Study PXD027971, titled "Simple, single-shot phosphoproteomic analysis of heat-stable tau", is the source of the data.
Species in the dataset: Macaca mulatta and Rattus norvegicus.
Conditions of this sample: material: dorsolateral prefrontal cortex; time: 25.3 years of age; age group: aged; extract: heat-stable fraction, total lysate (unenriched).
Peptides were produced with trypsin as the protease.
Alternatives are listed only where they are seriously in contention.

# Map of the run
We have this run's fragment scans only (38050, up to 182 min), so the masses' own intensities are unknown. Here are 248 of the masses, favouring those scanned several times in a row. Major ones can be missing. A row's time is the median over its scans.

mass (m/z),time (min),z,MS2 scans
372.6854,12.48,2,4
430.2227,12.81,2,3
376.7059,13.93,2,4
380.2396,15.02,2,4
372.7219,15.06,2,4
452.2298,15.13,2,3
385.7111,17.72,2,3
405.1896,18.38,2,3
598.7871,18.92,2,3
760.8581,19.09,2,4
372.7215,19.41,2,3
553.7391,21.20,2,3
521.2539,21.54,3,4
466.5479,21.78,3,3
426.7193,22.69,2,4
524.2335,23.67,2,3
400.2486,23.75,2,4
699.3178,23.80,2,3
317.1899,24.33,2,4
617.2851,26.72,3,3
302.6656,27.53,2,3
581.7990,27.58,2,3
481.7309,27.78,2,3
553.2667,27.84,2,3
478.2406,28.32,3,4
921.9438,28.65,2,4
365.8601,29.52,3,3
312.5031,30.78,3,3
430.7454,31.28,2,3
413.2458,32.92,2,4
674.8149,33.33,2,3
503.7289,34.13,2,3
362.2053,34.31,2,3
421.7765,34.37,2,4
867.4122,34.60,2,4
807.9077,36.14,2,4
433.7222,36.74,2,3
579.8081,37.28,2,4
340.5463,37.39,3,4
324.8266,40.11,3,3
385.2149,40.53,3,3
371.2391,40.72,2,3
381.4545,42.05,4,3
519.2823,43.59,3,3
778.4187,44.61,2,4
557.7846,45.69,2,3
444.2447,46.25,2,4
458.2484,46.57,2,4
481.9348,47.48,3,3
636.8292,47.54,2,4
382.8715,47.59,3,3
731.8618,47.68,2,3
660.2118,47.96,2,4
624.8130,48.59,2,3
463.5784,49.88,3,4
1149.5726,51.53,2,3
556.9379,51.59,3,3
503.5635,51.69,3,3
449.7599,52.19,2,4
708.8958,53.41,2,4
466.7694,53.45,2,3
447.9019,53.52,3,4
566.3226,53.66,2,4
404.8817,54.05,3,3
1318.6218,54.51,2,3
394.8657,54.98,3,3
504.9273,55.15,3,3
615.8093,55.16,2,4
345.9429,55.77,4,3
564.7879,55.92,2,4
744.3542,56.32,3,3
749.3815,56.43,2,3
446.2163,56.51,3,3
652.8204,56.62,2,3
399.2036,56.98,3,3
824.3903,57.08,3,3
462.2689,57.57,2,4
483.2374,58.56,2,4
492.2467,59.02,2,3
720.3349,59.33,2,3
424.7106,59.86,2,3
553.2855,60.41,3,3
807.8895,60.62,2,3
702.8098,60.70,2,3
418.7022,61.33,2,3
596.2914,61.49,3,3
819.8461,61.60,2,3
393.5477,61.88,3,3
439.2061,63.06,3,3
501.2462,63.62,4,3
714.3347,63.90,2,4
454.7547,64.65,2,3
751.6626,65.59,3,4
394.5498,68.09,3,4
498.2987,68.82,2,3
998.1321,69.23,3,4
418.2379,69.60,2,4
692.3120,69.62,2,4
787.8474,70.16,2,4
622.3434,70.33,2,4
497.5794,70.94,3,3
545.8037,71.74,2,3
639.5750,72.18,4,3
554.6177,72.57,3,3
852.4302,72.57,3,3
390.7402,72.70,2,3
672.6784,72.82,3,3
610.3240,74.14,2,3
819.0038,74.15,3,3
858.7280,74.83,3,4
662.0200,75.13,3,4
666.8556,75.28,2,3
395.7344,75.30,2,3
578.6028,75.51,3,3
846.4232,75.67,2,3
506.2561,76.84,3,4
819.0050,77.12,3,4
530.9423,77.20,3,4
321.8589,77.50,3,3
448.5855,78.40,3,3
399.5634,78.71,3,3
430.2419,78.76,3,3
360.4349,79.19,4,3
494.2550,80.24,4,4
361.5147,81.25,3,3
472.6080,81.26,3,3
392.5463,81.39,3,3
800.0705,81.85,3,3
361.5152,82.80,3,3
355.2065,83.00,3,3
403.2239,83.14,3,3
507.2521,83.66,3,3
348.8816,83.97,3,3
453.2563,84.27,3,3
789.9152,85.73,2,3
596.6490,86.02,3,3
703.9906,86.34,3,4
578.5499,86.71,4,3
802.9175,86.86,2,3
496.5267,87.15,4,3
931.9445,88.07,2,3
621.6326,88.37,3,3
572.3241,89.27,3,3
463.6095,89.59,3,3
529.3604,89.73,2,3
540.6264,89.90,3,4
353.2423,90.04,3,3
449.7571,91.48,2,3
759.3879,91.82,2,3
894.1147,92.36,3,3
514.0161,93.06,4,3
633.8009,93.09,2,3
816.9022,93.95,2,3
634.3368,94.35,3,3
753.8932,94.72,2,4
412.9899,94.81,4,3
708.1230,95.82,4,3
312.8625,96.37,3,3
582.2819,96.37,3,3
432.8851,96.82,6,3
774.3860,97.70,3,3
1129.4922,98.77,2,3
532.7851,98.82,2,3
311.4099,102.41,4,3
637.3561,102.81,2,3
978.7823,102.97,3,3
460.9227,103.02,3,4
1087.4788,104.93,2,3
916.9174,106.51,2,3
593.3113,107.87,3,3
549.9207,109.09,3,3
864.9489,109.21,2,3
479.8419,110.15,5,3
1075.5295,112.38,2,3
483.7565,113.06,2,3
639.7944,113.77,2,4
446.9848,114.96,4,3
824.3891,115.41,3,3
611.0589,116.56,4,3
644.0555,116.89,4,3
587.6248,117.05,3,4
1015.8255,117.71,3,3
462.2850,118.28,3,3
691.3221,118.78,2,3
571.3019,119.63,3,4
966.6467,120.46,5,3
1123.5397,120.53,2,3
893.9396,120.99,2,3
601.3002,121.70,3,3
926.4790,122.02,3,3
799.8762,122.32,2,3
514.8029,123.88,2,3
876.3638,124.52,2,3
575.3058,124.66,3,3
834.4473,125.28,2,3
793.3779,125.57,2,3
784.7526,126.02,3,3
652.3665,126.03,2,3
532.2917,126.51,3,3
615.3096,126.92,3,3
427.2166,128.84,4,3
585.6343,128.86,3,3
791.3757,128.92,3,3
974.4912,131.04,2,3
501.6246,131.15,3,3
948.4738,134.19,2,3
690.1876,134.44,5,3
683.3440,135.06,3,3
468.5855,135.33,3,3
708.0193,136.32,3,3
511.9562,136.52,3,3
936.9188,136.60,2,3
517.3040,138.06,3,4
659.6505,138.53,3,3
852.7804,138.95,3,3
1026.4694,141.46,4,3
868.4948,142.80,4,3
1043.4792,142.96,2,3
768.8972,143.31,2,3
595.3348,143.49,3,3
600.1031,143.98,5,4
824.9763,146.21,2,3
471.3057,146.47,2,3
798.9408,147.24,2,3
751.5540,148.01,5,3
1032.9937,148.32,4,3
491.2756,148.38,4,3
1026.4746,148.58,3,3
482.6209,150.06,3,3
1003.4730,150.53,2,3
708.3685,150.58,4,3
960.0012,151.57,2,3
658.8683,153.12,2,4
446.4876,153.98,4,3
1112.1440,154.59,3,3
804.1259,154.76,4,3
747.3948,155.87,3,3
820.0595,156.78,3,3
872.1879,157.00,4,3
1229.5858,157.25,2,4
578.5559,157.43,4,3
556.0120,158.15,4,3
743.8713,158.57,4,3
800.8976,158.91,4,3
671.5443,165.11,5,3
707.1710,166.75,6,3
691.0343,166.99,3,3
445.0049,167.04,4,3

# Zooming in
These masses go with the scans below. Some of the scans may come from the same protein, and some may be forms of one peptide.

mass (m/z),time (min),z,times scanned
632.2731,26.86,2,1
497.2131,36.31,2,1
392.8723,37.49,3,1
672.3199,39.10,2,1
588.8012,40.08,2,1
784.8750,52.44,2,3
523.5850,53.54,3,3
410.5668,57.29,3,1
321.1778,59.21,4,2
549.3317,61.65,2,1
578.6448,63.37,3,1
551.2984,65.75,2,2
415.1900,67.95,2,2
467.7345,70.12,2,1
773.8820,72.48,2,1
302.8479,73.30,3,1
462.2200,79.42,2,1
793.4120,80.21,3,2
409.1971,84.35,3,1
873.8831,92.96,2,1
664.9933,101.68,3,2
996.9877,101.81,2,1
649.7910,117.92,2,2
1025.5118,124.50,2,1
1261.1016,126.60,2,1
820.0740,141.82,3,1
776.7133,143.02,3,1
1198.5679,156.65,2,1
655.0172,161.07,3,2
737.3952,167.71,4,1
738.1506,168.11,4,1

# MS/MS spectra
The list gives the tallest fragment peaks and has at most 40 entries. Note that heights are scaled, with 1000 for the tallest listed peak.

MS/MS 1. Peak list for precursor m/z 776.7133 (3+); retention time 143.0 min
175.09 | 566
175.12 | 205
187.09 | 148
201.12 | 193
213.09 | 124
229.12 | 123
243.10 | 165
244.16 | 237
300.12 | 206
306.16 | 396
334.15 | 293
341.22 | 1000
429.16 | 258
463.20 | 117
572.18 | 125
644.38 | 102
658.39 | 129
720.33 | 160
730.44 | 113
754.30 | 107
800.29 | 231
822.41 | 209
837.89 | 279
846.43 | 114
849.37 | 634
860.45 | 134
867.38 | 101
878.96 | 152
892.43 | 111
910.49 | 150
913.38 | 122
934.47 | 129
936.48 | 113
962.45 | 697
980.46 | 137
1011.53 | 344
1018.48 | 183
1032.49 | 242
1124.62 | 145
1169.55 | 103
Peak labels: 244.16 y2, 341.22 y3, 720.33 b6, 849.37 b7, 962.45 b8, 934.47 a8, 572.18 internal-PDDED
Rank 1: DGYRLDEIPDDEDLDLIPPK
P(correct): 0.90
Source protein: Family with sequence similarity 219 member A (FAM219A, F7HCD2)

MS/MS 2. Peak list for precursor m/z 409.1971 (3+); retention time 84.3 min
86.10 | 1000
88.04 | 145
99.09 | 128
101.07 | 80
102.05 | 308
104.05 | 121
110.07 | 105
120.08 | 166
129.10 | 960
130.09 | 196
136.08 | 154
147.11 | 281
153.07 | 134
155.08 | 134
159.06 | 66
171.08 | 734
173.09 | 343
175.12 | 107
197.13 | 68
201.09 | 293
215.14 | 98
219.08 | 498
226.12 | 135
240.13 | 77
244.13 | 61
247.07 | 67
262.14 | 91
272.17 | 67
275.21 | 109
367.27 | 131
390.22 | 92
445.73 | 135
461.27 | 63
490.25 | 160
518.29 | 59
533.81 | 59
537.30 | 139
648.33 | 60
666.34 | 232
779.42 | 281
Peak labels: 147.11 y1, 262.14 y2, 537.30 y4, 666.34 y5, 779.42 y6, 390.22 y6^2+, 490.25 y8^2+, 247.07 b2, 129.10 y1-18, 130.09 y1-17, 244.13 y2-18, 648.33 y5-18, 445.73 y7-18^2+, 88.04 a1, 219.08 a2, 173.09 internal-AE-28, 201.09 internal-AE, 518.29 internal-IEKF, 86.10 imm. L/I, 102.05 imm. E, 104.05 imm. M, 120.08 imm. F
Rank 1: DMAEIEKFDK
P(correct): 0.99
Source protein: Syntaxin-1B (Stx1b, A0A8I5Y9T5, Rattus norvegicus)

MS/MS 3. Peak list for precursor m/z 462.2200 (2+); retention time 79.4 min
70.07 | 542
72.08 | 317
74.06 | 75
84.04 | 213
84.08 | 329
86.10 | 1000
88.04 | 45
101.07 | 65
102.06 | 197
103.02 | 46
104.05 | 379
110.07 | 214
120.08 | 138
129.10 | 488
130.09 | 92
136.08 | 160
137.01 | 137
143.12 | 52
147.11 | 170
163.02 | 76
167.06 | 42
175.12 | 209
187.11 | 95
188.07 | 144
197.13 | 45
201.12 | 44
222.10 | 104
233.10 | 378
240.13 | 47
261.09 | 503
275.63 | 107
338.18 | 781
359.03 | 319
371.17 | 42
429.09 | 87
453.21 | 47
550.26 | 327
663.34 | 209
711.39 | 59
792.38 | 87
Peak labels: 175.12 y1, 338.18 y2, 453.21 y3, 550.26 y4, 275.63 y4^2+, 663.34 y5, 792.38 y6, 261.09 b2, 233.10 a2, 70.07 imm. P, 84.04 imm. E-18, 86.10 imm. L/I, 88.04 imm. D, 102.06 imm. E, 104.05 imm. M, 136.08 imm. Y
Rank 1: MELPDYR
P(correct): 0.99
Source protein: NADH dehydrogenase [ubiquinone] 1 beta subcomplex subunit 3 (NDUFB3, F6VFX1)

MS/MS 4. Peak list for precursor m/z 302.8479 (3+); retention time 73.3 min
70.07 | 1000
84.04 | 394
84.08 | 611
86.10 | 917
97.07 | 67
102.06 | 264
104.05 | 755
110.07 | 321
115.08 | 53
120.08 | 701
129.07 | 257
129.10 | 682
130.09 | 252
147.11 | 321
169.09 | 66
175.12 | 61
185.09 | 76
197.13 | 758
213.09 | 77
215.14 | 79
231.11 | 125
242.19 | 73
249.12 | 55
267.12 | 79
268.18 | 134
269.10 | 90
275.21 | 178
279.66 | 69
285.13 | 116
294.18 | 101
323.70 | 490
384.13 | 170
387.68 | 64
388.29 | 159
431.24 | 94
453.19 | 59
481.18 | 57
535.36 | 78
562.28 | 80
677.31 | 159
Peak labels: 147.11 y1, 275.21 y2, 388.29 y3, 535.36 y4, 268.18 y4^2+, 129.10 y1-18, 130.09 y1-17, 323.70 y5-18^2+, 102.06 a1, 215.14 a2, 84.04 imm. E-18, 84.08 imm. K-17, 86.10 imm. L/I, 120.08 imm. F
Rank 1: EIEFLKK
P(correct): 0.85
Competing matches: ELEFLKK (0.10)
The sequence fits with Ile and with Leu.
Source protein: Protein phosphatase 1 regulatory subunit 9B (PPP1R9B, F7G993) (or a close relative)

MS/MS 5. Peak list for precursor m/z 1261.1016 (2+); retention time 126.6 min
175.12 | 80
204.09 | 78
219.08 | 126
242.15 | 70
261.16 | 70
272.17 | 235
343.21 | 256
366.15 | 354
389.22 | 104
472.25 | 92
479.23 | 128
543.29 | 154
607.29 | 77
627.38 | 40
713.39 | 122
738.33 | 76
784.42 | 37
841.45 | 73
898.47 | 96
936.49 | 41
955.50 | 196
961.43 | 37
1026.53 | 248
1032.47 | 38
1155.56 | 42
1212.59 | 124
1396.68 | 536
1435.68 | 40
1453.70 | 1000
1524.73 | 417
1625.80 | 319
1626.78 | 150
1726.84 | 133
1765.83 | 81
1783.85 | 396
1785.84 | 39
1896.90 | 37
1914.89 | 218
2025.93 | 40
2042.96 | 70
Peak labels: 175.12 y1, 272.17 y2, 343.21 y3, 472.25 y4, 543.29 y5, 713.39 y7, 784.42 y8, 841.45 y9, 898.47 y10, 955.50 y11, 1026.53 y12, 1155.56 y13, 1212.59 y14, 1396.68 y16, 1453.70 y17, 1524.73 y18, 1625.80 y19, 1726.84 y20, 1783.85 y21, 1914.89 y22, 2042.96 y23, 219.08 b2, 366.15 b3, 479.23 b4, 607.29 b5, 738.33 b6, 1435.68 y17-18, 1765.83 y21-18, 1896.90 y22-18, 2025.93 y23-17, 242.15 internal-LQ, 261.16 internal-FL, 389.22 internal-FLQ
Rank 1: SMFLQMGTTAGPSGEAGGGAGLAEAPR
P(correct): 0.90
Source protein: Protein phosphatase 1 regulatory subunit 9B (PPP1R9B, F7G993)

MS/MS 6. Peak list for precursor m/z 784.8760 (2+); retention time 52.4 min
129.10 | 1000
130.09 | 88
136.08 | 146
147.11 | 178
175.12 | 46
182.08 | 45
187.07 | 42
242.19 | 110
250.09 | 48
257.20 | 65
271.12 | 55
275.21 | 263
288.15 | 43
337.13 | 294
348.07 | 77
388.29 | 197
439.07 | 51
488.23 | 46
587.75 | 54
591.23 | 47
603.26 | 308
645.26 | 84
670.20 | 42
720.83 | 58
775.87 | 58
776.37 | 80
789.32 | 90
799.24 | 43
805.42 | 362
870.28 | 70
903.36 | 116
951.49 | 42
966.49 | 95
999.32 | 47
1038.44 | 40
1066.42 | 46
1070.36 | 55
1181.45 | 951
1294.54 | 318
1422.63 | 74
Peak labels: 147.11 y1, 275.21 y2, 388.29 y3, 966.49 y8, 288.15 b2, 488.23 b4, 603.26 b5, 789.32 b7, 903.36 b8, 1066.42 b9, 1181.45 b10, 591.23 b10^2+, 1294.54 b11, 1422.63 b12, 129.10 y1-18, 130.09 y1-17, 257.20 y2-18, 271.12 b2-17, 1038.44 a9, 775.87 prec-18^2+, 776.37 prec-17^2+, 187.07 internal-GE, 242.19 internal-IK, 136.08 imm. Y
Rank 1: MRAEDGENYDIKK
P(correct): 0.99
Source protein: Tubulin-specific chaperone A (TBCA, H9EXE9)

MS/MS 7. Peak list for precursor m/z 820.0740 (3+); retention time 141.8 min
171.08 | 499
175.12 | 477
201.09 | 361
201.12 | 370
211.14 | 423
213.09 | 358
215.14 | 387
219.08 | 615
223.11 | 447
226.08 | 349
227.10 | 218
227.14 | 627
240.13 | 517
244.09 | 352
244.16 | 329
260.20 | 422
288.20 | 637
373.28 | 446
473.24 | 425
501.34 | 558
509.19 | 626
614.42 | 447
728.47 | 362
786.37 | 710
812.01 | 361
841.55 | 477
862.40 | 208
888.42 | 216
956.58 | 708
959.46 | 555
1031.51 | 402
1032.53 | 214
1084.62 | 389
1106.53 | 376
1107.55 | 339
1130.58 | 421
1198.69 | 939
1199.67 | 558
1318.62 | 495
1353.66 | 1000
Peak labels: 260.20 y2, 373.28 y3, 501.34 y4, 614.42 y5, 728.47 y6, 841.55 y7, 956.58 y8, 1084.62 y9, 223.11 a2
Rank 1: YSSSGYSSAEQINQDLNIQLLK
P(correct): 0.90
Source protein: Family with sequence similarity 219 member A (FAM219A, F7HCD2)

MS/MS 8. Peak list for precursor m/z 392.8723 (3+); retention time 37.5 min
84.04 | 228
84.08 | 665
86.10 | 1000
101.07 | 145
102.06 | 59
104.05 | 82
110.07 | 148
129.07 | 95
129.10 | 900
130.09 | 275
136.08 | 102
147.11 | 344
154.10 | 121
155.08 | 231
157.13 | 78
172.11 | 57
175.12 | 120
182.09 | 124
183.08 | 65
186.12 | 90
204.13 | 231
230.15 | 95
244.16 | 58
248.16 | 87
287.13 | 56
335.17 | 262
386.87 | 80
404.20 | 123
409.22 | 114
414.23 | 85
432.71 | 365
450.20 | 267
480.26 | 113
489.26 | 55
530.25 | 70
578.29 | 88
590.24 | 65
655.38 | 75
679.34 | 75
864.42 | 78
Peak labels: 147.11 y1, 204.13 y2, 335.17 y3, 450.20 y4, 578.29 y5, 679.34 y6, 404.20 y8^2+, 864.42 y9, 432.71 y9^2+, 489.26 y10^2+, 129.10 y1-18, 130.09 y1-17, 186.12 y2-18, 182.09 b2-18, 183.08 b2-17, 409.22 b5-18, 480.26 b6-18, 101.07 a1, 172.11 a2, 386.87 prec-18^3+, 129.07 internal-GA, 230.15 internal-TK, 287.13 internal-GGAT, 84.04 imm. Q-17, 84.08 imm. K-17, 86.10 imm. L/I, 104.05 imm. M
Rank 1: QALGGATKDMGK
P(correct): 0.99
Source protein: Complexin-1 (CPLX1, H9FP10) (or a close relative)

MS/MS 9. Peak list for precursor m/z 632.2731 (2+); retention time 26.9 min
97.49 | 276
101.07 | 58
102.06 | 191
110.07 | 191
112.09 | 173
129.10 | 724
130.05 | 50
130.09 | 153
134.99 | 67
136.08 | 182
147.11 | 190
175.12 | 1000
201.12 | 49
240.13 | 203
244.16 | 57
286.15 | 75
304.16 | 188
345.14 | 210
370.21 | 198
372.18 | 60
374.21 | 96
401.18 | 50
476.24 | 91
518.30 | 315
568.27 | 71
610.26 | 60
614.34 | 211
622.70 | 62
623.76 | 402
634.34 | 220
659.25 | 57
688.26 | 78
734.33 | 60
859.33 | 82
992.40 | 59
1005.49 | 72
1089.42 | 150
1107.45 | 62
Peak labels: 175.12 y1, 304.16 y2, 476.24 y4, 734.33 y6, 992.40 y8, 1107.45 y9, 401.18 b3, 659.25 b5, 859.33 b7, 1089.42 b9, 286.15 y2-18, 623.76 prec-17^2+, 102.06 imm. E, 112.09 imm. R-17
Rank 1: RDEEEEATER
P(correct): 0.99
Source protein: Capping protein inhibiting regulator of actin dynamics (CRACD, A0A1D5R6L4)

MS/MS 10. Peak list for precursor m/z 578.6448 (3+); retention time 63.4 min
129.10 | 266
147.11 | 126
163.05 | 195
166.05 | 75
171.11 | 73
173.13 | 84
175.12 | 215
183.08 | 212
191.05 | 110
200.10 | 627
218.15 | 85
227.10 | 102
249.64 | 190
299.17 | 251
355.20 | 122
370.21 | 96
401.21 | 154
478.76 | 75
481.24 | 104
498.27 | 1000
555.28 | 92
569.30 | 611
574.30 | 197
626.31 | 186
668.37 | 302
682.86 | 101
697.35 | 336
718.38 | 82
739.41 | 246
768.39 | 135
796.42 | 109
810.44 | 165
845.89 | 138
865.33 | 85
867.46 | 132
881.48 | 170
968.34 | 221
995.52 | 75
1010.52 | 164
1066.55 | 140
Peak labels: 175.12 y1, 401.21 y3, 498.27 y4, 249.64 y4^2+, 569.30 y5, 668.37 y6, 739.41 y7, 810.44 y8, 881.48 y9, 1010.52 y10, 682.86 y13^2+, 718.38 y14^2+, 200.10 b2, 299.17 b3, 370.21 b4, 995.52 b10, 1066.55 b11, 481.24 y4-17, 183.08 b2-17, 867.46 prec^2+, 171.11 internal-VA, 227.10 internal-PE, 355.20 internal-PEK, 555.28 internal-PEKEA, 626.31 internal-PEKEAA
Rank 1: AQVAPEKEAAAVAPPER
P(correct): 0.99
Source protein: Protein phosphatase 1 regulatory subunit 9B (PPP1R9B, F7G993)

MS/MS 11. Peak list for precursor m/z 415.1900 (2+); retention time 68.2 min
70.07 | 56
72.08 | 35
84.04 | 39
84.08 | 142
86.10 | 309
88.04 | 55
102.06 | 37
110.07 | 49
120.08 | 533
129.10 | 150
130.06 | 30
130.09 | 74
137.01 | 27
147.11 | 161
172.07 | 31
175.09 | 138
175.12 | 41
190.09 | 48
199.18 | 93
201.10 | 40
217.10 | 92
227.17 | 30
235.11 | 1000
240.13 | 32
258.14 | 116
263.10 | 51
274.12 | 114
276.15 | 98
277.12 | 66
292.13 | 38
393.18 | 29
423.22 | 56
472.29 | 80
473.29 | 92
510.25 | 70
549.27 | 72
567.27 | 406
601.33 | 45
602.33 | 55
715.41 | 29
Peak labels: 147.11 y1, 276.15 y2, 423.22 y3, 510.25 y4, 567.27 y5, 263.10 b2, 129.10 y1-18, 130.09 y1-17, 258.14 y2-18, 549.27 y5-18, 88.04 a1, 235.11 a2, 292.13 a3, 277.12 internal-FE, 84.04 imm. E-18, 84.08 imm. K-17, 102.06 imm. E, 120.08 imm. F
Rank 1: DFGSFEK
P(correct): 0.99
Source protein: Superoxide dismutase [Mn], mitochondrial (SOD2, Q8HXP2)

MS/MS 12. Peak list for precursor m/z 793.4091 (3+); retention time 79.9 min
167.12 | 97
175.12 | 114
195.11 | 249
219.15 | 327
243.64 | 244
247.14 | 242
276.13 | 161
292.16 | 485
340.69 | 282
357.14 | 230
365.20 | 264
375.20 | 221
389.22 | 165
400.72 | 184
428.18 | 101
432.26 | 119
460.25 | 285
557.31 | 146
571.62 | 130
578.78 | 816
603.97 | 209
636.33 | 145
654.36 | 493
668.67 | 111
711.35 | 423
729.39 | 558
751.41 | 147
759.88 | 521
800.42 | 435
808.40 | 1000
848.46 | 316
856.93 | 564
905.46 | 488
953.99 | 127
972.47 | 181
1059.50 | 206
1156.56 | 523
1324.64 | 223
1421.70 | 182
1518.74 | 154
Peak labels: 175.12 y1, 432.26 y3, 729.39 y6, 365.20 y6^2+, 800.42 y7, 400.72 y7^2+, 972.47 y9, 1059.50 y10, 1156.56 y11, 578.78 y11^2+, 1324.64 y13, 1421.70 y14, 711.35 y14^2+, 1518.74 y15, 759.88 y15^2+, 808.40 y16^2+, 856.93 y17^2+, 905.46 y18^2+, 953.99 y19^2+, 668.67 y20^3+, 247.14 b2, 375.20 b3, 219.15 a2, 167.12 internal-PP-28, 195.11 internal-PP, 276.13 internal-FQ, 292.16 internal-PPP, 357.14 internal-PSGD, 389.22 internal-PPPP, 428.18 internal-PSGDA, 460.25 internal-PPPPA, 557.31 internal-PPPPPA
Rank 1: VFQPPPPPPPPAPSGDAPAEKER
P(correct): 0.99
Source protein: Protein phosphatase 1 regulatory subunit 9B (PPP1R9B, F7G993)

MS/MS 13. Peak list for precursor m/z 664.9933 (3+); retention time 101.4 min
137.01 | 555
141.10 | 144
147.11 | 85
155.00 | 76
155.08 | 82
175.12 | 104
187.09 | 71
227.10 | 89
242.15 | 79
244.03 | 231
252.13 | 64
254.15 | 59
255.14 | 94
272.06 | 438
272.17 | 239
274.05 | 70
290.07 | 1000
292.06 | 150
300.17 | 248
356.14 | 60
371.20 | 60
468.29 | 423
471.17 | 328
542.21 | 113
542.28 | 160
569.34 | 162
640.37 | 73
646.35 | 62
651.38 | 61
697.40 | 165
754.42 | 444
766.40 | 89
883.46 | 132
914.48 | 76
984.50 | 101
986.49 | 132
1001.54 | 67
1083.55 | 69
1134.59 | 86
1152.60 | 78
Peak labels: 175.12 y1, 272.17 y2, 468.29 y4, 569.34 y5, 640.37 y6, 697.40 y7, 754.42 y8, 883.46 y9, 984.50 y10, 1152.60 y12, 300.17 b2, 371.20 b3, 255.14 y2-17, 1134.59 y12-18, 356.14 internal-PEE, 471.17 internal-PEED
Rank 1: LWAPEEDPATEGGATPVPR
P(correct): 0.99
Source protein: Capping protein, Arp2/3 and myosin-I linker protein 2 (CARMIL2, A0A1D5QSG7)

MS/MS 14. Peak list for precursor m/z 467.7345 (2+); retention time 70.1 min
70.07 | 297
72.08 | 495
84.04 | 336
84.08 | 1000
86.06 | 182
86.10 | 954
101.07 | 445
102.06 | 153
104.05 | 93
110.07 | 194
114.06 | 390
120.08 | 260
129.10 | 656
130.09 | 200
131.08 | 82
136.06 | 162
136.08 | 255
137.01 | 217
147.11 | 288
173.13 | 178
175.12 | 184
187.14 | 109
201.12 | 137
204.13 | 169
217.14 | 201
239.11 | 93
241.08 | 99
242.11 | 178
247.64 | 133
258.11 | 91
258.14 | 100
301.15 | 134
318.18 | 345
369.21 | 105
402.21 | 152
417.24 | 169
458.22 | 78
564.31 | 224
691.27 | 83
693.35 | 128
Peak labels: 147.11 y1, 204.13 y2, 318.18 y3, 417.24 y4, 564.31 y5, 693.35 y6, 114.06 b1, 242.11 b2, 129.10 y1-18, 130.09 y1-17, 301.15 y3-17, 402.21 y7-18^2+, 86.06 a1, 72.08 imm. V, 84.04 imm. E-18, 84.08 imm. K-17, 101.07 imm. Q, 102.06 imm. E, 120.08 imm. F
Rank 1: [+42.0106]-AQEFVNGK
P(correct): 0.99
Source protein: Glutaredoxin-1 (GLRX, F7GJV9)

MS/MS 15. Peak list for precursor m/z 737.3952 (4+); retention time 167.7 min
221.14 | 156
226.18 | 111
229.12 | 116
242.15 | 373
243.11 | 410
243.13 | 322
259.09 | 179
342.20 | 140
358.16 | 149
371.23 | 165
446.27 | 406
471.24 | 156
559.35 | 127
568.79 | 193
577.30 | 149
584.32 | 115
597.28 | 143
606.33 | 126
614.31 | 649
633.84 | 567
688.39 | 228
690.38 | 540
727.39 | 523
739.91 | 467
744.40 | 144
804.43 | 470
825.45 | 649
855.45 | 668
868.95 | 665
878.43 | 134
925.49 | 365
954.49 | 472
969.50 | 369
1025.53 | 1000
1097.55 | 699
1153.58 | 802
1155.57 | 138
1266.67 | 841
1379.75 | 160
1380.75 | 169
Peak labels: 446.27 y4, 559.35 y5, 688.39 y6, 825.45 y7, 954.49 y8, 1025.53 y9, 1153.58 y10, 577.30 y10^2+, 1266.67 y11, 633.84 y11^2+, 1379.75 y12, 690.38 y12^2+, 739.91 y13^2+, 804.43 y14^2+, 868.95 y15^2+, 925.49 y16^2+, 371.23 b3, 614.31 b5, 727.39 b6, 855.45 b7, 969.50 b9, 1097.55 b10, 568.79 y10-17^2+, 597.28 b5-17, 229.12 internal-EV, 242.15 internal-QL, 243.11 internal-QGG, 243.13 internal-LE, 259.09 internal-EE, 342.20 internal-EVI, 358.16 internal-LED, 471.24 internal-LEEV, 1380.75 y12 iso1
Rank 1: KLEDQLQGGQLEEVILQAEHELSLAR
P(correct): 0.99
Source protein: NADH dehydrogenase [ubiquinone] 1 alpha subcomplex subunit 5 (NDUFA5, I0FJB7)

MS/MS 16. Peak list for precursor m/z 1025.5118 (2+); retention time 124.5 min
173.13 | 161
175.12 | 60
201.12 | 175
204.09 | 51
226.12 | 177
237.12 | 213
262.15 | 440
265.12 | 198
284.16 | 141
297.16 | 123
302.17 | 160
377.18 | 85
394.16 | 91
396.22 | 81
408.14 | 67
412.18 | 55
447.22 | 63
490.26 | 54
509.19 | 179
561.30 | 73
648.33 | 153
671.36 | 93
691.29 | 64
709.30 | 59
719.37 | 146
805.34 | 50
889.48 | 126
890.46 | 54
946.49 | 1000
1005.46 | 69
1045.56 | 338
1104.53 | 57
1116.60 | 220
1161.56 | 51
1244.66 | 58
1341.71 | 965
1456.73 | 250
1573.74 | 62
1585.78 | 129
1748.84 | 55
Peak labels: 175.12 y1, 262.15 y2, 377.18 y3, 490.26 y4, 561.30 y5, 648.33 y6, 719.37 y7, 889.48 y9, 946.49 y10, 1045.56 y11, 1116.60 y12, 1244.66 y13, 1341.71 y14, 671.36 y14^2+, 1456.73 y15, 1585.78 y16, 1748.84 y17, 201.12 b2, 302.17 b3, 709.30 b6, 1005.46 b9, 1104.53 b10, 284.16 b3-18, 447.22 b4-18, 691.29 b6-18, 173.13 a2, 226.12 internal-PQ, 237.12 internal-TY-28, 265.12 internal-TY, 297.16 internal-PQA, 394.16 internal-TYE, 396.22 internal-PQAV, 408.14 internal-YED, 412.18 internal-DPQA, 509.19 internal-TYED
Rank 1: TVTYEDPQAVGGLASALDSR
P(correct): 0.99
Source protein: TOM1-like protein 2 isoform 3 (TOM1L2, I0FPF0)

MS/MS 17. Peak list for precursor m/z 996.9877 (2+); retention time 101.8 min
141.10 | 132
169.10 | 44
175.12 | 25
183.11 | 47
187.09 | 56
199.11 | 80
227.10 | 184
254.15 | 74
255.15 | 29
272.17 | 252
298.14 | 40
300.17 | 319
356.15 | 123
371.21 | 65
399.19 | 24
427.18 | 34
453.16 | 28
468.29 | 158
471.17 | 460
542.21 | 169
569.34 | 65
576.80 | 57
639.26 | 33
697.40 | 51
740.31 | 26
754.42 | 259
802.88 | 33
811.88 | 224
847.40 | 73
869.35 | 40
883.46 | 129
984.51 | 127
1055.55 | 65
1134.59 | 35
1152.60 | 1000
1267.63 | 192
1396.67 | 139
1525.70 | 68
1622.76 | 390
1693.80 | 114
The same neutral mass as scan 13, at another charge and at about the same time. The peaks in common include that scan's y2, y4, y5, y7, y8, y9, y10 and y12.
Peak labels: 175.12 y1, 272.17 y2, 468.29 y4, 569.34 y5, 697.40 y7, 754.42 y8, 883.46 y9, 984.51 y10, 1055.55 y11, 1152.60 y12, 576.80 y12^2+, 1267.63 y13, 1396.67 y14, 811.88 y16^2+, 1693.80 y17, 847.40 y17^2+, 300.17 b2, 371.21 b3, 255.15 y2-17, 1134.59 y12-18, 802.88 y16-18^2+, 141.10 internal-AP-28, 169.10 internal-AP, 199.11 internal-TP, 227.10 internal-PE, 298.14 internal-APE, 356.15 internal-PEE, 399.19 internal-PATE, 427.18 internal-APEE, 471.17 internal-PEED, 639.26 internal-PEEDPA
Rank 1: LWAPEEDPATEGGATPVPR
P(correct): 0.99
Source protein: Capping protein, Arp2/3 and myosin-I linker protein 2 (CARMIL2, A0A1D5QSG7)

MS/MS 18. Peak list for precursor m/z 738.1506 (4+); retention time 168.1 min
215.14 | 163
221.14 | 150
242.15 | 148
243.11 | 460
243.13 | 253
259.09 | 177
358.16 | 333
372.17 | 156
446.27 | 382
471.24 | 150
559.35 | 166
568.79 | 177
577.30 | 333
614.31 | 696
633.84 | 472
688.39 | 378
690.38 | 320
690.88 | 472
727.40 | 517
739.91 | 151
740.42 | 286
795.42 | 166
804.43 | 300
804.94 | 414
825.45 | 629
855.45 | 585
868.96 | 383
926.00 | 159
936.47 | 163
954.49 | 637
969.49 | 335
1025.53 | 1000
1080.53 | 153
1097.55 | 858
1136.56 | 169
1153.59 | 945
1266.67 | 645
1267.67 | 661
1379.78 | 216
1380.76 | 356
Peak labels: 446.27 y4, 559.35 y5, 688.39 y6, 825.45 y7, 954.49 y8, 1025.53 y9, 1153.59 y10, 577.30 y10^2+, 1266.67 y11, 633.84 y11^2+, 690.38 y12^2+, 739.91 y13^2+, 804.43 y14^2+, 868.96 y15^2+, 614.31 b5, 727.40 b6, 855.45 b7, 969.49 b9, 1097.55 b10, 936.47 y8-18, 1136.56 y10-17, 568.79 y10-17^2+, 1080.53 b10-17, 215.14 internal-LE-28, 242.15 internal-QL, 243.11 internal-QGG, 243.13 internal-LE, 259.09 internal-EE, 358.16 internal-LED, 372.17 internal-LEE, 471.24 internal-LEEV, 690.88 y12^2+ iso1, 740.42 y13^2+ iso1, 804.94 y14^2+ iso1, 1267.67 y11 iso1
Rank 1: KLEDQLQGGQLEEVILQAEHELSLAR via the M+3 peak
P(correct): 0.99
Source protein: NADH dehydrogenase [ubiquinone] 1 alpha subcomplex subunit 5 (NDUFA5, I0FJB7)

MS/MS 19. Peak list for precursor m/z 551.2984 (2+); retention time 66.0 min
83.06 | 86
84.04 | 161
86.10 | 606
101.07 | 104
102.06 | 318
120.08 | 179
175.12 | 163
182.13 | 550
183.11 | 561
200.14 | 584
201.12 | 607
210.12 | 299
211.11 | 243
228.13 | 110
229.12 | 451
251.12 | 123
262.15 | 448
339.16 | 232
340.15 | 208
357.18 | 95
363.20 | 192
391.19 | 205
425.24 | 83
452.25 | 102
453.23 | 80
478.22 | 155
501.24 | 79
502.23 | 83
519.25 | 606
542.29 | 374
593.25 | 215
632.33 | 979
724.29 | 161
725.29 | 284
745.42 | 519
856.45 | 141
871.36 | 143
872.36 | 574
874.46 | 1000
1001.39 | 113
Peak labels: 175.12 y1, 262.15 y2, 391.19 y3, 519.25 y4, 632.33 y5, 745.42 y6, 874.46 y7, 228.13 b2, 357.18 b3, 501.24 y4-18, 502.23 y4-17, 251.12 y4-18^2+, 856.45 y7-18, 210.12 b2-18, 211.11 b2-17, 339.16 b3-18, 340.15 b3-17, 452.25 b4-18, 453.23 b4-17, 101.07 a1, 200.14 a2, 542.29 prec-18^2+, 84.04 imm. E-18, 86.10 imm. L/I, 102.06 imm. E
Rank 1: QVEILQESR
P(correct): 0.99
Source protein: Tubulin-specific chaperone A (TBCA, H9EXE9)
Apparently also in the isolation window: VEFMDDTSR, charge 2, m/z 550.24; its peaks: 229.12 b2, 363.20 y3, 478.22 y4, 593.25 y5, 724.29 y6, 871.36 y7

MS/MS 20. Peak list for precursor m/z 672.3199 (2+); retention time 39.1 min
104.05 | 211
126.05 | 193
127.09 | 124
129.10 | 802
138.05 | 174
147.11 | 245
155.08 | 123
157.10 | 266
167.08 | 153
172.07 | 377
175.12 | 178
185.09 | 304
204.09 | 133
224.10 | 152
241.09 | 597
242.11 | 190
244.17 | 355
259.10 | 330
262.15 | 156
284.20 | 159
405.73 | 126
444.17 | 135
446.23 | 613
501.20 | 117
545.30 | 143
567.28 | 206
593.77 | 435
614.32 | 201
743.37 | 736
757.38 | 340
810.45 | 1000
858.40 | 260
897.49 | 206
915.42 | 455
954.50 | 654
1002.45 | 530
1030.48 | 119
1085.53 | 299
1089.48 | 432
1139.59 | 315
Peak labels: 147.11 y1, 244.17 y2, 614.32 y5, 810.45 y7, 405.73 y7^2+, 897.49 y8, 954.50 y9, 1085.53 y10, 172.07 b2, 259.10 b3, 129.10 y1-18, 241.09 b3-18, 224.10 internal-GSP-18, 242.11 internal-GSP, 567.28 internal-PVNQQ, 104.05 imm. M
Rank 1: NGSMGSPVNQQPK
P(correct): 0.99
Source protein: Family with sequence similarity 219 member A (FAM219A, F7HCD2)
Apparently also in the isolation window: VGPSSGDAPEPSSR, charge 2, m/z 671.82; its peaks: 157.10 b2, 175.12 y1, 262.15 y2, 446.23 y4, 743.37 y7, 915.42 y9, 1002.45 y10, 1089.48 y11

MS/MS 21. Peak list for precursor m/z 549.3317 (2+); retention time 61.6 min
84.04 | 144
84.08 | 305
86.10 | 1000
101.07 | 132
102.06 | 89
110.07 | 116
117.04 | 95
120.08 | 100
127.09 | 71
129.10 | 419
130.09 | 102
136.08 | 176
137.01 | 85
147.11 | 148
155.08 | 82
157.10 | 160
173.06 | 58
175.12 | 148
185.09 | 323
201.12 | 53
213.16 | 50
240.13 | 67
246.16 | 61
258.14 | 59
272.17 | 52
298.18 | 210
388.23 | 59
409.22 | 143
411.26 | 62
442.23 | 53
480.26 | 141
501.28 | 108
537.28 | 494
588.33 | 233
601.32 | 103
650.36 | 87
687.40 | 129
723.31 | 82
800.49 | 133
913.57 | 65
Peak labels: -
Rank 1: unidentified

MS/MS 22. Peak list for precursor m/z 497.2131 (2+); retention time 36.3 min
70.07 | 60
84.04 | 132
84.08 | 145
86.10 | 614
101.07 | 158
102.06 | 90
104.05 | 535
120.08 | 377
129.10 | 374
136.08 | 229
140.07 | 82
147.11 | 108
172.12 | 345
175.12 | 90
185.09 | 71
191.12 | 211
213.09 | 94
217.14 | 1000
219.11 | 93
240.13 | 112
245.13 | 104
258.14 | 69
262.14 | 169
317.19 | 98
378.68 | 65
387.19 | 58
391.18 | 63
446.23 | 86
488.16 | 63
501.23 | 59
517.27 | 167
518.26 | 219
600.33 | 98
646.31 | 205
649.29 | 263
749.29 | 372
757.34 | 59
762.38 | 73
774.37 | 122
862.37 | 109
Peak labels: 262.14 y2, 391.18 y3, 749.29 y7, 862.37 y8, 245.13 b2, 217.14 a2, 387.19 internal-EEK, 84.04 imm. E-18, 84.08 imm. K-17, 86.10 imm. L/I, 102.06 imm. E, 104.05 imm. M
Rank 1: MLGGDEEKD
P(correct): 0.60
Competing matches: other (0.40)
Source protein: Complexin-1 (CPLX1, H9FP10), if the peptide is right

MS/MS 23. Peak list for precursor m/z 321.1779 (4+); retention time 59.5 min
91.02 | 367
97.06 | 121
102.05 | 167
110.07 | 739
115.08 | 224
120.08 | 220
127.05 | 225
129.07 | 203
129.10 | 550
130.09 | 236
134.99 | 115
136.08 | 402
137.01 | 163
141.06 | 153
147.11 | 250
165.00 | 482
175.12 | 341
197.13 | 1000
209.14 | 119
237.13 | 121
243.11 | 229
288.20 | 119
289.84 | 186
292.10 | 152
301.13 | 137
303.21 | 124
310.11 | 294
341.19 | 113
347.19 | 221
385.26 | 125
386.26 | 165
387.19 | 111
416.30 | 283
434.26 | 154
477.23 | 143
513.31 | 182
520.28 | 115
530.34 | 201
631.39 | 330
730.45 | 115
Peak labels: 147.11 y1, 303.21 y2, 416.30 y3, 530.34 y4, 631.39 y5, 730.45 y6, 434.26 y7^2+, 289.84 y7^3+, 520.28 y9^2+, 347.19 y9^3+, 129.10 y1-18, 130.09 y1-17, 513.31 y4-17, 102.05 a1, 310.11 internal-GDH, 110.07 imm. H
Rank 1: ELGDHVTNLRK
P(correct): 0.99
Source protein: Ferritin (LOC699053, F7F2L7)

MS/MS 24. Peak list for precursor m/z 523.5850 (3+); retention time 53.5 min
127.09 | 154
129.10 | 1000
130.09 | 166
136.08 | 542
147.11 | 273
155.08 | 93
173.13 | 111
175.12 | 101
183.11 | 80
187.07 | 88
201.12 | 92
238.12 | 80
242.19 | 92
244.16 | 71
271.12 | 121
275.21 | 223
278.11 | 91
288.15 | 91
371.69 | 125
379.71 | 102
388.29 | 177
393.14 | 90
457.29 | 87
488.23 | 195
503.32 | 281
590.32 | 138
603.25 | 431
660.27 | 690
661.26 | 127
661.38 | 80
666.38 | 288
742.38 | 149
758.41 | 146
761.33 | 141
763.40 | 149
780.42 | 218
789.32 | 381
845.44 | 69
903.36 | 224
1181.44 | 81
The same neutral mass as scan 6, in a different charge state. Shared peaks include that scan's b4, b5, b7, b8, b10, y1, y2 and y3.
Peak labels: 147.11 y1, 275.21 y2, 388.29 y3, 503.32 y4, 666.38 y5, 780.42 y6, 288.15 b2, 488.23 b4, 603.25 b5, 660.27 b6, 789.32 b7, 903.36 b8, 1181.44 b10, 129.10 y1-18, 130.09 y1-17, 763.40 y6-17, 271.12 b2-17, 761.33 a7, 187.07 internal-GE, 242.19 internal-IK, 278.11 internal-NY, 393.14 internal-NYD, 136.08 imm. Y
Rank 1: MRAEDGENYDIKK
P(correct): 0.99
Source protein: Tubulin-specific chaperone A (TBCA, H9EXE9)

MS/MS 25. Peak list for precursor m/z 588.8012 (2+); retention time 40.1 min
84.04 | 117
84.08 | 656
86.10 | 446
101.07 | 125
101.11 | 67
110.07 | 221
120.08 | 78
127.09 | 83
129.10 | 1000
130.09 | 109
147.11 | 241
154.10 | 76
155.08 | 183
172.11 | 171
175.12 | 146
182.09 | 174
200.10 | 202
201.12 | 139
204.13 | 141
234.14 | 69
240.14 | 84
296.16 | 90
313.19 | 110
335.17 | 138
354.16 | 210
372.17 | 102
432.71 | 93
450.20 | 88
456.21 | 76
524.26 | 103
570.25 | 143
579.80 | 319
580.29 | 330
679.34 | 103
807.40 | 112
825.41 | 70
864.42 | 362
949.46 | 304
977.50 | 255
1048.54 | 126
Same neutral mass as scan 8, at another charge, but 3 min later. The peaks in common include that scan's y1, y2, y3, y4, y6, y9 and y9^2+.
Peak labels: 147.11 y1, 204.13 y2, 335.17 y3, 450.20 y4, 679.34 y6, 807.40 y8, 864.42 y9, 432.71 y9^2+, 977.50 y10, 1048.54 y11, 200.10 b2, 313.19 b3, 129.10 y1-18, 130.09 y1-17, 182.09 b2-18, 296.16 b3-17, 825.41 b9-17, 101.07 a1, 172.11 a2, 579.80 prec-18^2+, 580.29 prec-17^2+, 84.04 imm. Q-17, 84.08 imm. K-17, 86.10 imm. L/I, 101.11 imm. K
Rank 1: QALGGATKDMGK
P(correct): 0.90
Source protein: Complexin-1 (CPLX1, H9FP10) (or a close relative)

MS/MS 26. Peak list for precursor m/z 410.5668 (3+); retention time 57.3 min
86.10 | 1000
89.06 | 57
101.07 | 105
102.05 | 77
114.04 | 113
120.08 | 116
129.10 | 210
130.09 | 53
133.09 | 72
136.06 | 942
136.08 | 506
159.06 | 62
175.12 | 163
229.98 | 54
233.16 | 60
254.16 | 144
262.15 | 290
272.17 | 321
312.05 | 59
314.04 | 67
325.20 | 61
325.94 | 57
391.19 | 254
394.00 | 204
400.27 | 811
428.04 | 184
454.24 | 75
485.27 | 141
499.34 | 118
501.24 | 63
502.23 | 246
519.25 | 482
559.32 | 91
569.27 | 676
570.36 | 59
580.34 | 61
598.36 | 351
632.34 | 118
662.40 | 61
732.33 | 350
Relative to scan 19, this peptide measures about 128.10 Da heavier. Shared peaks include scan 19's y1, y2, y3, y4 and y5. Shifted by that mass: that scan's b3 to 485.27 (b4 here).
Peak labels: 175.12 y1, 262.15 y2, 391.19 y3, 519.25 y4, 632.34 y5, 485.27 b4, 598.36 b5, 501.24 y4-18, 502.23 y4-17, 120.08 b2-18^2+, 580.34 b5-18, 570.36 a5, 86.10 imm. L/I, 101.07 imm. Q, 102.05 imm. E
Rank 1: KQVEILQESR
P(correct): 0.99
Source protein: Tubulin-specific chaperone A (TBCA, H9EXE9)
Apparently also in the isolation window: RPAEDYVPRK, charge 3, m/z 410.89; its peaks: 254.16 b2, 325.20 b3, 400.27 y3, 454.24 b4, 499.34 y4, 569.27 b5, 662.40 y5, 732.33 b6

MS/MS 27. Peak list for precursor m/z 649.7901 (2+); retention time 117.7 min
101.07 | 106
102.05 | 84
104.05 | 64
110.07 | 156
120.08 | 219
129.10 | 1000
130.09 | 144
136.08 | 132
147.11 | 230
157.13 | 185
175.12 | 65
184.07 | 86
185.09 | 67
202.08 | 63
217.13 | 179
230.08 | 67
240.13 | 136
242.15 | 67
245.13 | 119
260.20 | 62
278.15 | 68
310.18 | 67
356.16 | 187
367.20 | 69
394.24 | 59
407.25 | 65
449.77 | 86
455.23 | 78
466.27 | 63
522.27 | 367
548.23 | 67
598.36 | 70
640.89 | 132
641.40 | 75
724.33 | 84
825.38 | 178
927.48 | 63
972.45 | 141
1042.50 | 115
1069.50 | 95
Peak labels: 147.11 y1, 278.15 y2, 522.27 y4, 724.33 y6, 825.38 y7, 972.45 y8, 1069.50 y9, 230.08 b2, 129.10 y1-18, 130.09 y1-17, 202.08 a2, 548.23 internal-PFTSD, 104.05 imm. M, 120.08 imm. F
Rank 1: NDPFTSDPFMK
P(correct): 0.99
Source protein: Epidermal growth factor receptor substrate 15-like 1 (EPS15L1, F6SR49)

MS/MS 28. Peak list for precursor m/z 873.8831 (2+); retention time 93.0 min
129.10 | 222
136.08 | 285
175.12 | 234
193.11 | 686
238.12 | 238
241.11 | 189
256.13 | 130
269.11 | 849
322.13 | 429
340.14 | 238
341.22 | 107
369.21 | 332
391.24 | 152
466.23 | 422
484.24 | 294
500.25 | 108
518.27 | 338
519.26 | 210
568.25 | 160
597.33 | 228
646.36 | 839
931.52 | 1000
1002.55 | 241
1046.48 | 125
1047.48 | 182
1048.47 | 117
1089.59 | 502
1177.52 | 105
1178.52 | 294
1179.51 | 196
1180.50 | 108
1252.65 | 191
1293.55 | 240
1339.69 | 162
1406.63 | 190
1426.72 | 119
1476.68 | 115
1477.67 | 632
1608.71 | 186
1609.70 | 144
Peak labels: -
Rank 1: unassigned
A peptide near this m/z would explain some peaks: HMALDMGNEIDTQNR, charge 2, m/z 872.89; its peaks: 175.12 y1, 269.11 b2, 340.14 b3, 518.27 y4, 568.25 b5, 1046.48 y9, 1177.52 y10

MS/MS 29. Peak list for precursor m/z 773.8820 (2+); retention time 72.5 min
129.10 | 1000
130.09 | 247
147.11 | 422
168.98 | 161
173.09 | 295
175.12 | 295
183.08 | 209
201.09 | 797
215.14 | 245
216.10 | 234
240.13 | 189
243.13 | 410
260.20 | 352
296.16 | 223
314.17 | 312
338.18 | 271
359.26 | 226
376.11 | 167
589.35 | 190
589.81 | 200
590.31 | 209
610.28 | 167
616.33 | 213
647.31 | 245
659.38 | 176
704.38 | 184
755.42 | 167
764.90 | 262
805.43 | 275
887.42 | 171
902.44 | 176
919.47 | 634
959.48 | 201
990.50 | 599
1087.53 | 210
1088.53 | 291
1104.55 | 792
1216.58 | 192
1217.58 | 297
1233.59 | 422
Peak labels: 147.11 y1, 260.20 y2, 359.26 y3, 589.35 y5, 704.38 y6, 805.43 y7, 919.47 y8, 990.50 y9, 1104.55 y10, 1233.59 y11, 201.09 b2, 314.17 b3, 129.10 y1-18, 130.09 y1-17, 902.44 y8-17, 1087.53 y10-17, 1216.58 y11-17, 183.08 b2-18, 296.16 b3-18, 610.28 b6-18, 173.09 a2, 215.14 internal-LE-28, 216.10 internal-NT, 243.13 internal-LE
Rank 1: EALENANTN[+0.9840]TEVLK
P(correct): 0.99
Source protein: Charged multivesicular body protein 4B (CHMP4B, H9FPW6)

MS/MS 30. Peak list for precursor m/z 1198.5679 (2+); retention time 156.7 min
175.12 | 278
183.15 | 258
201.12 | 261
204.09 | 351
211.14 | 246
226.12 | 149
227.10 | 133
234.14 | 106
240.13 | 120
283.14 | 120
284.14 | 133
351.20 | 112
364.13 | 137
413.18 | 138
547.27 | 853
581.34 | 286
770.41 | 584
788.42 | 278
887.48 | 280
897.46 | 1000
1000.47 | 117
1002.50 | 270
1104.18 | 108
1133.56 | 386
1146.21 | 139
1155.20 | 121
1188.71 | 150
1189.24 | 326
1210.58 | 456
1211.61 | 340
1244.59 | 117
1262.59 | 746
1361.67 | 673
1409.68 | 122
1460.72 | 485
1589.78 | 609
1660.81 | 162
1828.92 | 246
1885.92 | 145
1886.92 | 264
Peak labels: 175.12 y1, 788.42 y7, 887.48 y8, 1002.50 y9, 1133.56 y10, 1262.59 y11, 1361.67 y12, 1460.72 y13, 1589.78 y14, 1660.81 y15, 1828.92 y17, 1885.92 y18, 770.41 y7-18, 1244.59 y11-18, 364.13 b3-18, 226.12 internal-GPA, 240.13 internal-PAA, 1886.92 y18 iso1
Rank 1: MSYEGPAAEVVEMDVSNVEAIR
P(correct): 0.90
Source protein: Synemin (SYNM, F7C351)

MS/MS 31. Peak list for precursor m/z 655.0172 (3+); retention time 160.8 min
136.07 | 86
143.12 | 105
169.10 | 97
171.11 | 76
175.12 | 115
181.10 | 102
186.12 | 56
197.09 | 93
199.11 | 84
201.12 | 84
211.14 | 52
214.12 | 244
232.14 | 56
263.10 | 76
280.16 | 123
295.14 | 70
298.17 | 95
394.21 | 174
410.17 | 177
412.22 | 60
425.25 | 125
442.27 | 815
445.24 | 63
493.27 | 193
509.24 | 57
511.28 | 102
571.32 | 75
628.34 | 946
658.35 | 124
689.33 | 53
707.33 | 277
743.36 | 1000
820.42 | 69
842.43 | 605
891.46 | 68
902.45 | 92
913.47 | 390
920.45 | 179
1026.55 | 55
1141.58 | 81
Peak labels: 707.33 y6, 820.42 y7, 891.46 y8, 201.12 b2, 298.17 b3, 689.33 y6-18, 280.16 b3-18
Rank 1: TVPLPS[+79.9663]VPSIALPS[+79.9663]KPAK via the M+1 peak
P(correct): 0.20
Competing matches: TVPLPSVPS[+79.9663]IALPS[+79.9663]KPAK via the M+1 peak (0.10); other (0.70)
The peaks do not settle the modification site.
Source protein: a variant or close relative of Charged multivesicular body protein 4B (CHMP4B, H9FPW6), if the peptide is right

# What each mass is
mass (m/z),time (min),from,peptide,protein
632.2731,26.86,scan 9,RDEEEEATER,CRACD
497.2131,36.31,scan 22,MLGGDEEKD (uncertain),"CPLX1, if the peptide is right"
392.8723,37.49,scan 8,QALGGATKDMGK,CPLX1 (or a close relative)
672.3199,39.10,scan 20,NGSMGSPVNQQPK,FAM219A
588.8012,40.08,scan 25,QALGGATKDMGK,CPLX1 (or a close relative)
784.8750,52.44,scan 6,MRAEDGENYDIKK,TBCA
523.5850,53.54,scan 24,MRAEDGENYDIKK,TBCA
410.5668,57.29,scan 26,KQVEILQESR,TBCA
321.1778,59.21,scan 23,ELGDHVTNLRK,Ferritin (F7F2L7)
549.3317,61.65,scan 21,unlabelled,-
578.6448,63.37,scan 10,AQVAPEKEAAAVAPPER,PPP1R9B
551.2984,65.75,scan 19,QVEILQESR,TBCA
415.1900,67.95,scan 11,DFGSFEK,SOD2
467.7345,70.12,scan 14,[+42.0106]-AQEFVNGK,GLRX
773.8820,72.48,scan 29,EALENANTN[+0.9840]TEVLK,CHMP4B
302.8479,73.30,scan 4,EIEFLKK,PPP1R9B (or a close relative)
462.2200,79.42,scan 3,MELPDYR,NDUFB3
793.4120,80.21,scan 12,VFQPPPPPPPPAPSGDAPAEKER,PPP1R9B
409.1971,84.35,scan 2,DMAEIEKFDK,Stx1b
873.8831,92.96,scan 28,unlabelled,-
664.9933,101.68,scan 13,LWAPEEDPATEGGATPVPR,CARMIL2
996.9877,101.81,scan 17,LWAPEEDPATEGGATPVPR,CARMIL2
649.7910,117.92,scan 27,NDPFTSDPFMK,EPS15L1
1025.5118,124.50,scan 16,TVTYEDPQAVGGLASALDSR,TOM1L2
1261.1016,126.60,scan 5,SMFLQMGTTAGPSGEAGGGAGLAEAPR,PPP1R9B
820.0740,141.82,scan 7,YSSSGYSSAEQINQDLNIQLLK,FAM219A
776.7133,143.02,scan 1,DGYRLDEIPDDEDLDLIPPK,FAM219A
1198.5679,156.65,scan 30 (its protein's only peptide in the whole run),MSYEGPAAEVVEMDVSNVEAIR,SYNM (rests on one peptide)
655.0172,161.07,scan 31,TVPLPS[+79.9663]VPSIALPS[+79.9663]KPAK via the M+1 peak (only a guess),"a variant or close relative of CHMP4B, if the peptide is right"
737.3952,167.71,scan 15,KLEDQLQGGQLEEVILQAEHELSLAR,NDUFA5
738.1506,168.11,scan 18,KLEDQLQGGQLEEVILQAEHELSLAR via the M+3 peak,NDUFA5

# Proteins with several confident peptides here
- Scans 1, 7 and 20: 3 peptides of Family with sequence similarity 219 member A (FAM219A, F7HCD2). These scans cover residues 67-79 and 124-165 of its 185 residues.
- Scans 4, 5, 10 and 12: 4 peptides of Protein phosphatase 1 regulatory subunit 9B (PPP1R9B, F7G993). These scans cover residues 59-85, 250-272, 349-365 and 770-776 of its 818 residues. 1 of the peptides could also come from a close relative.
- Scans 6, 19, 24 and 26: 3 peptides of Tubulin-specific chaperone A (TBCA, H9EXE9). These scans cover residues 40-61 of its 108 residues.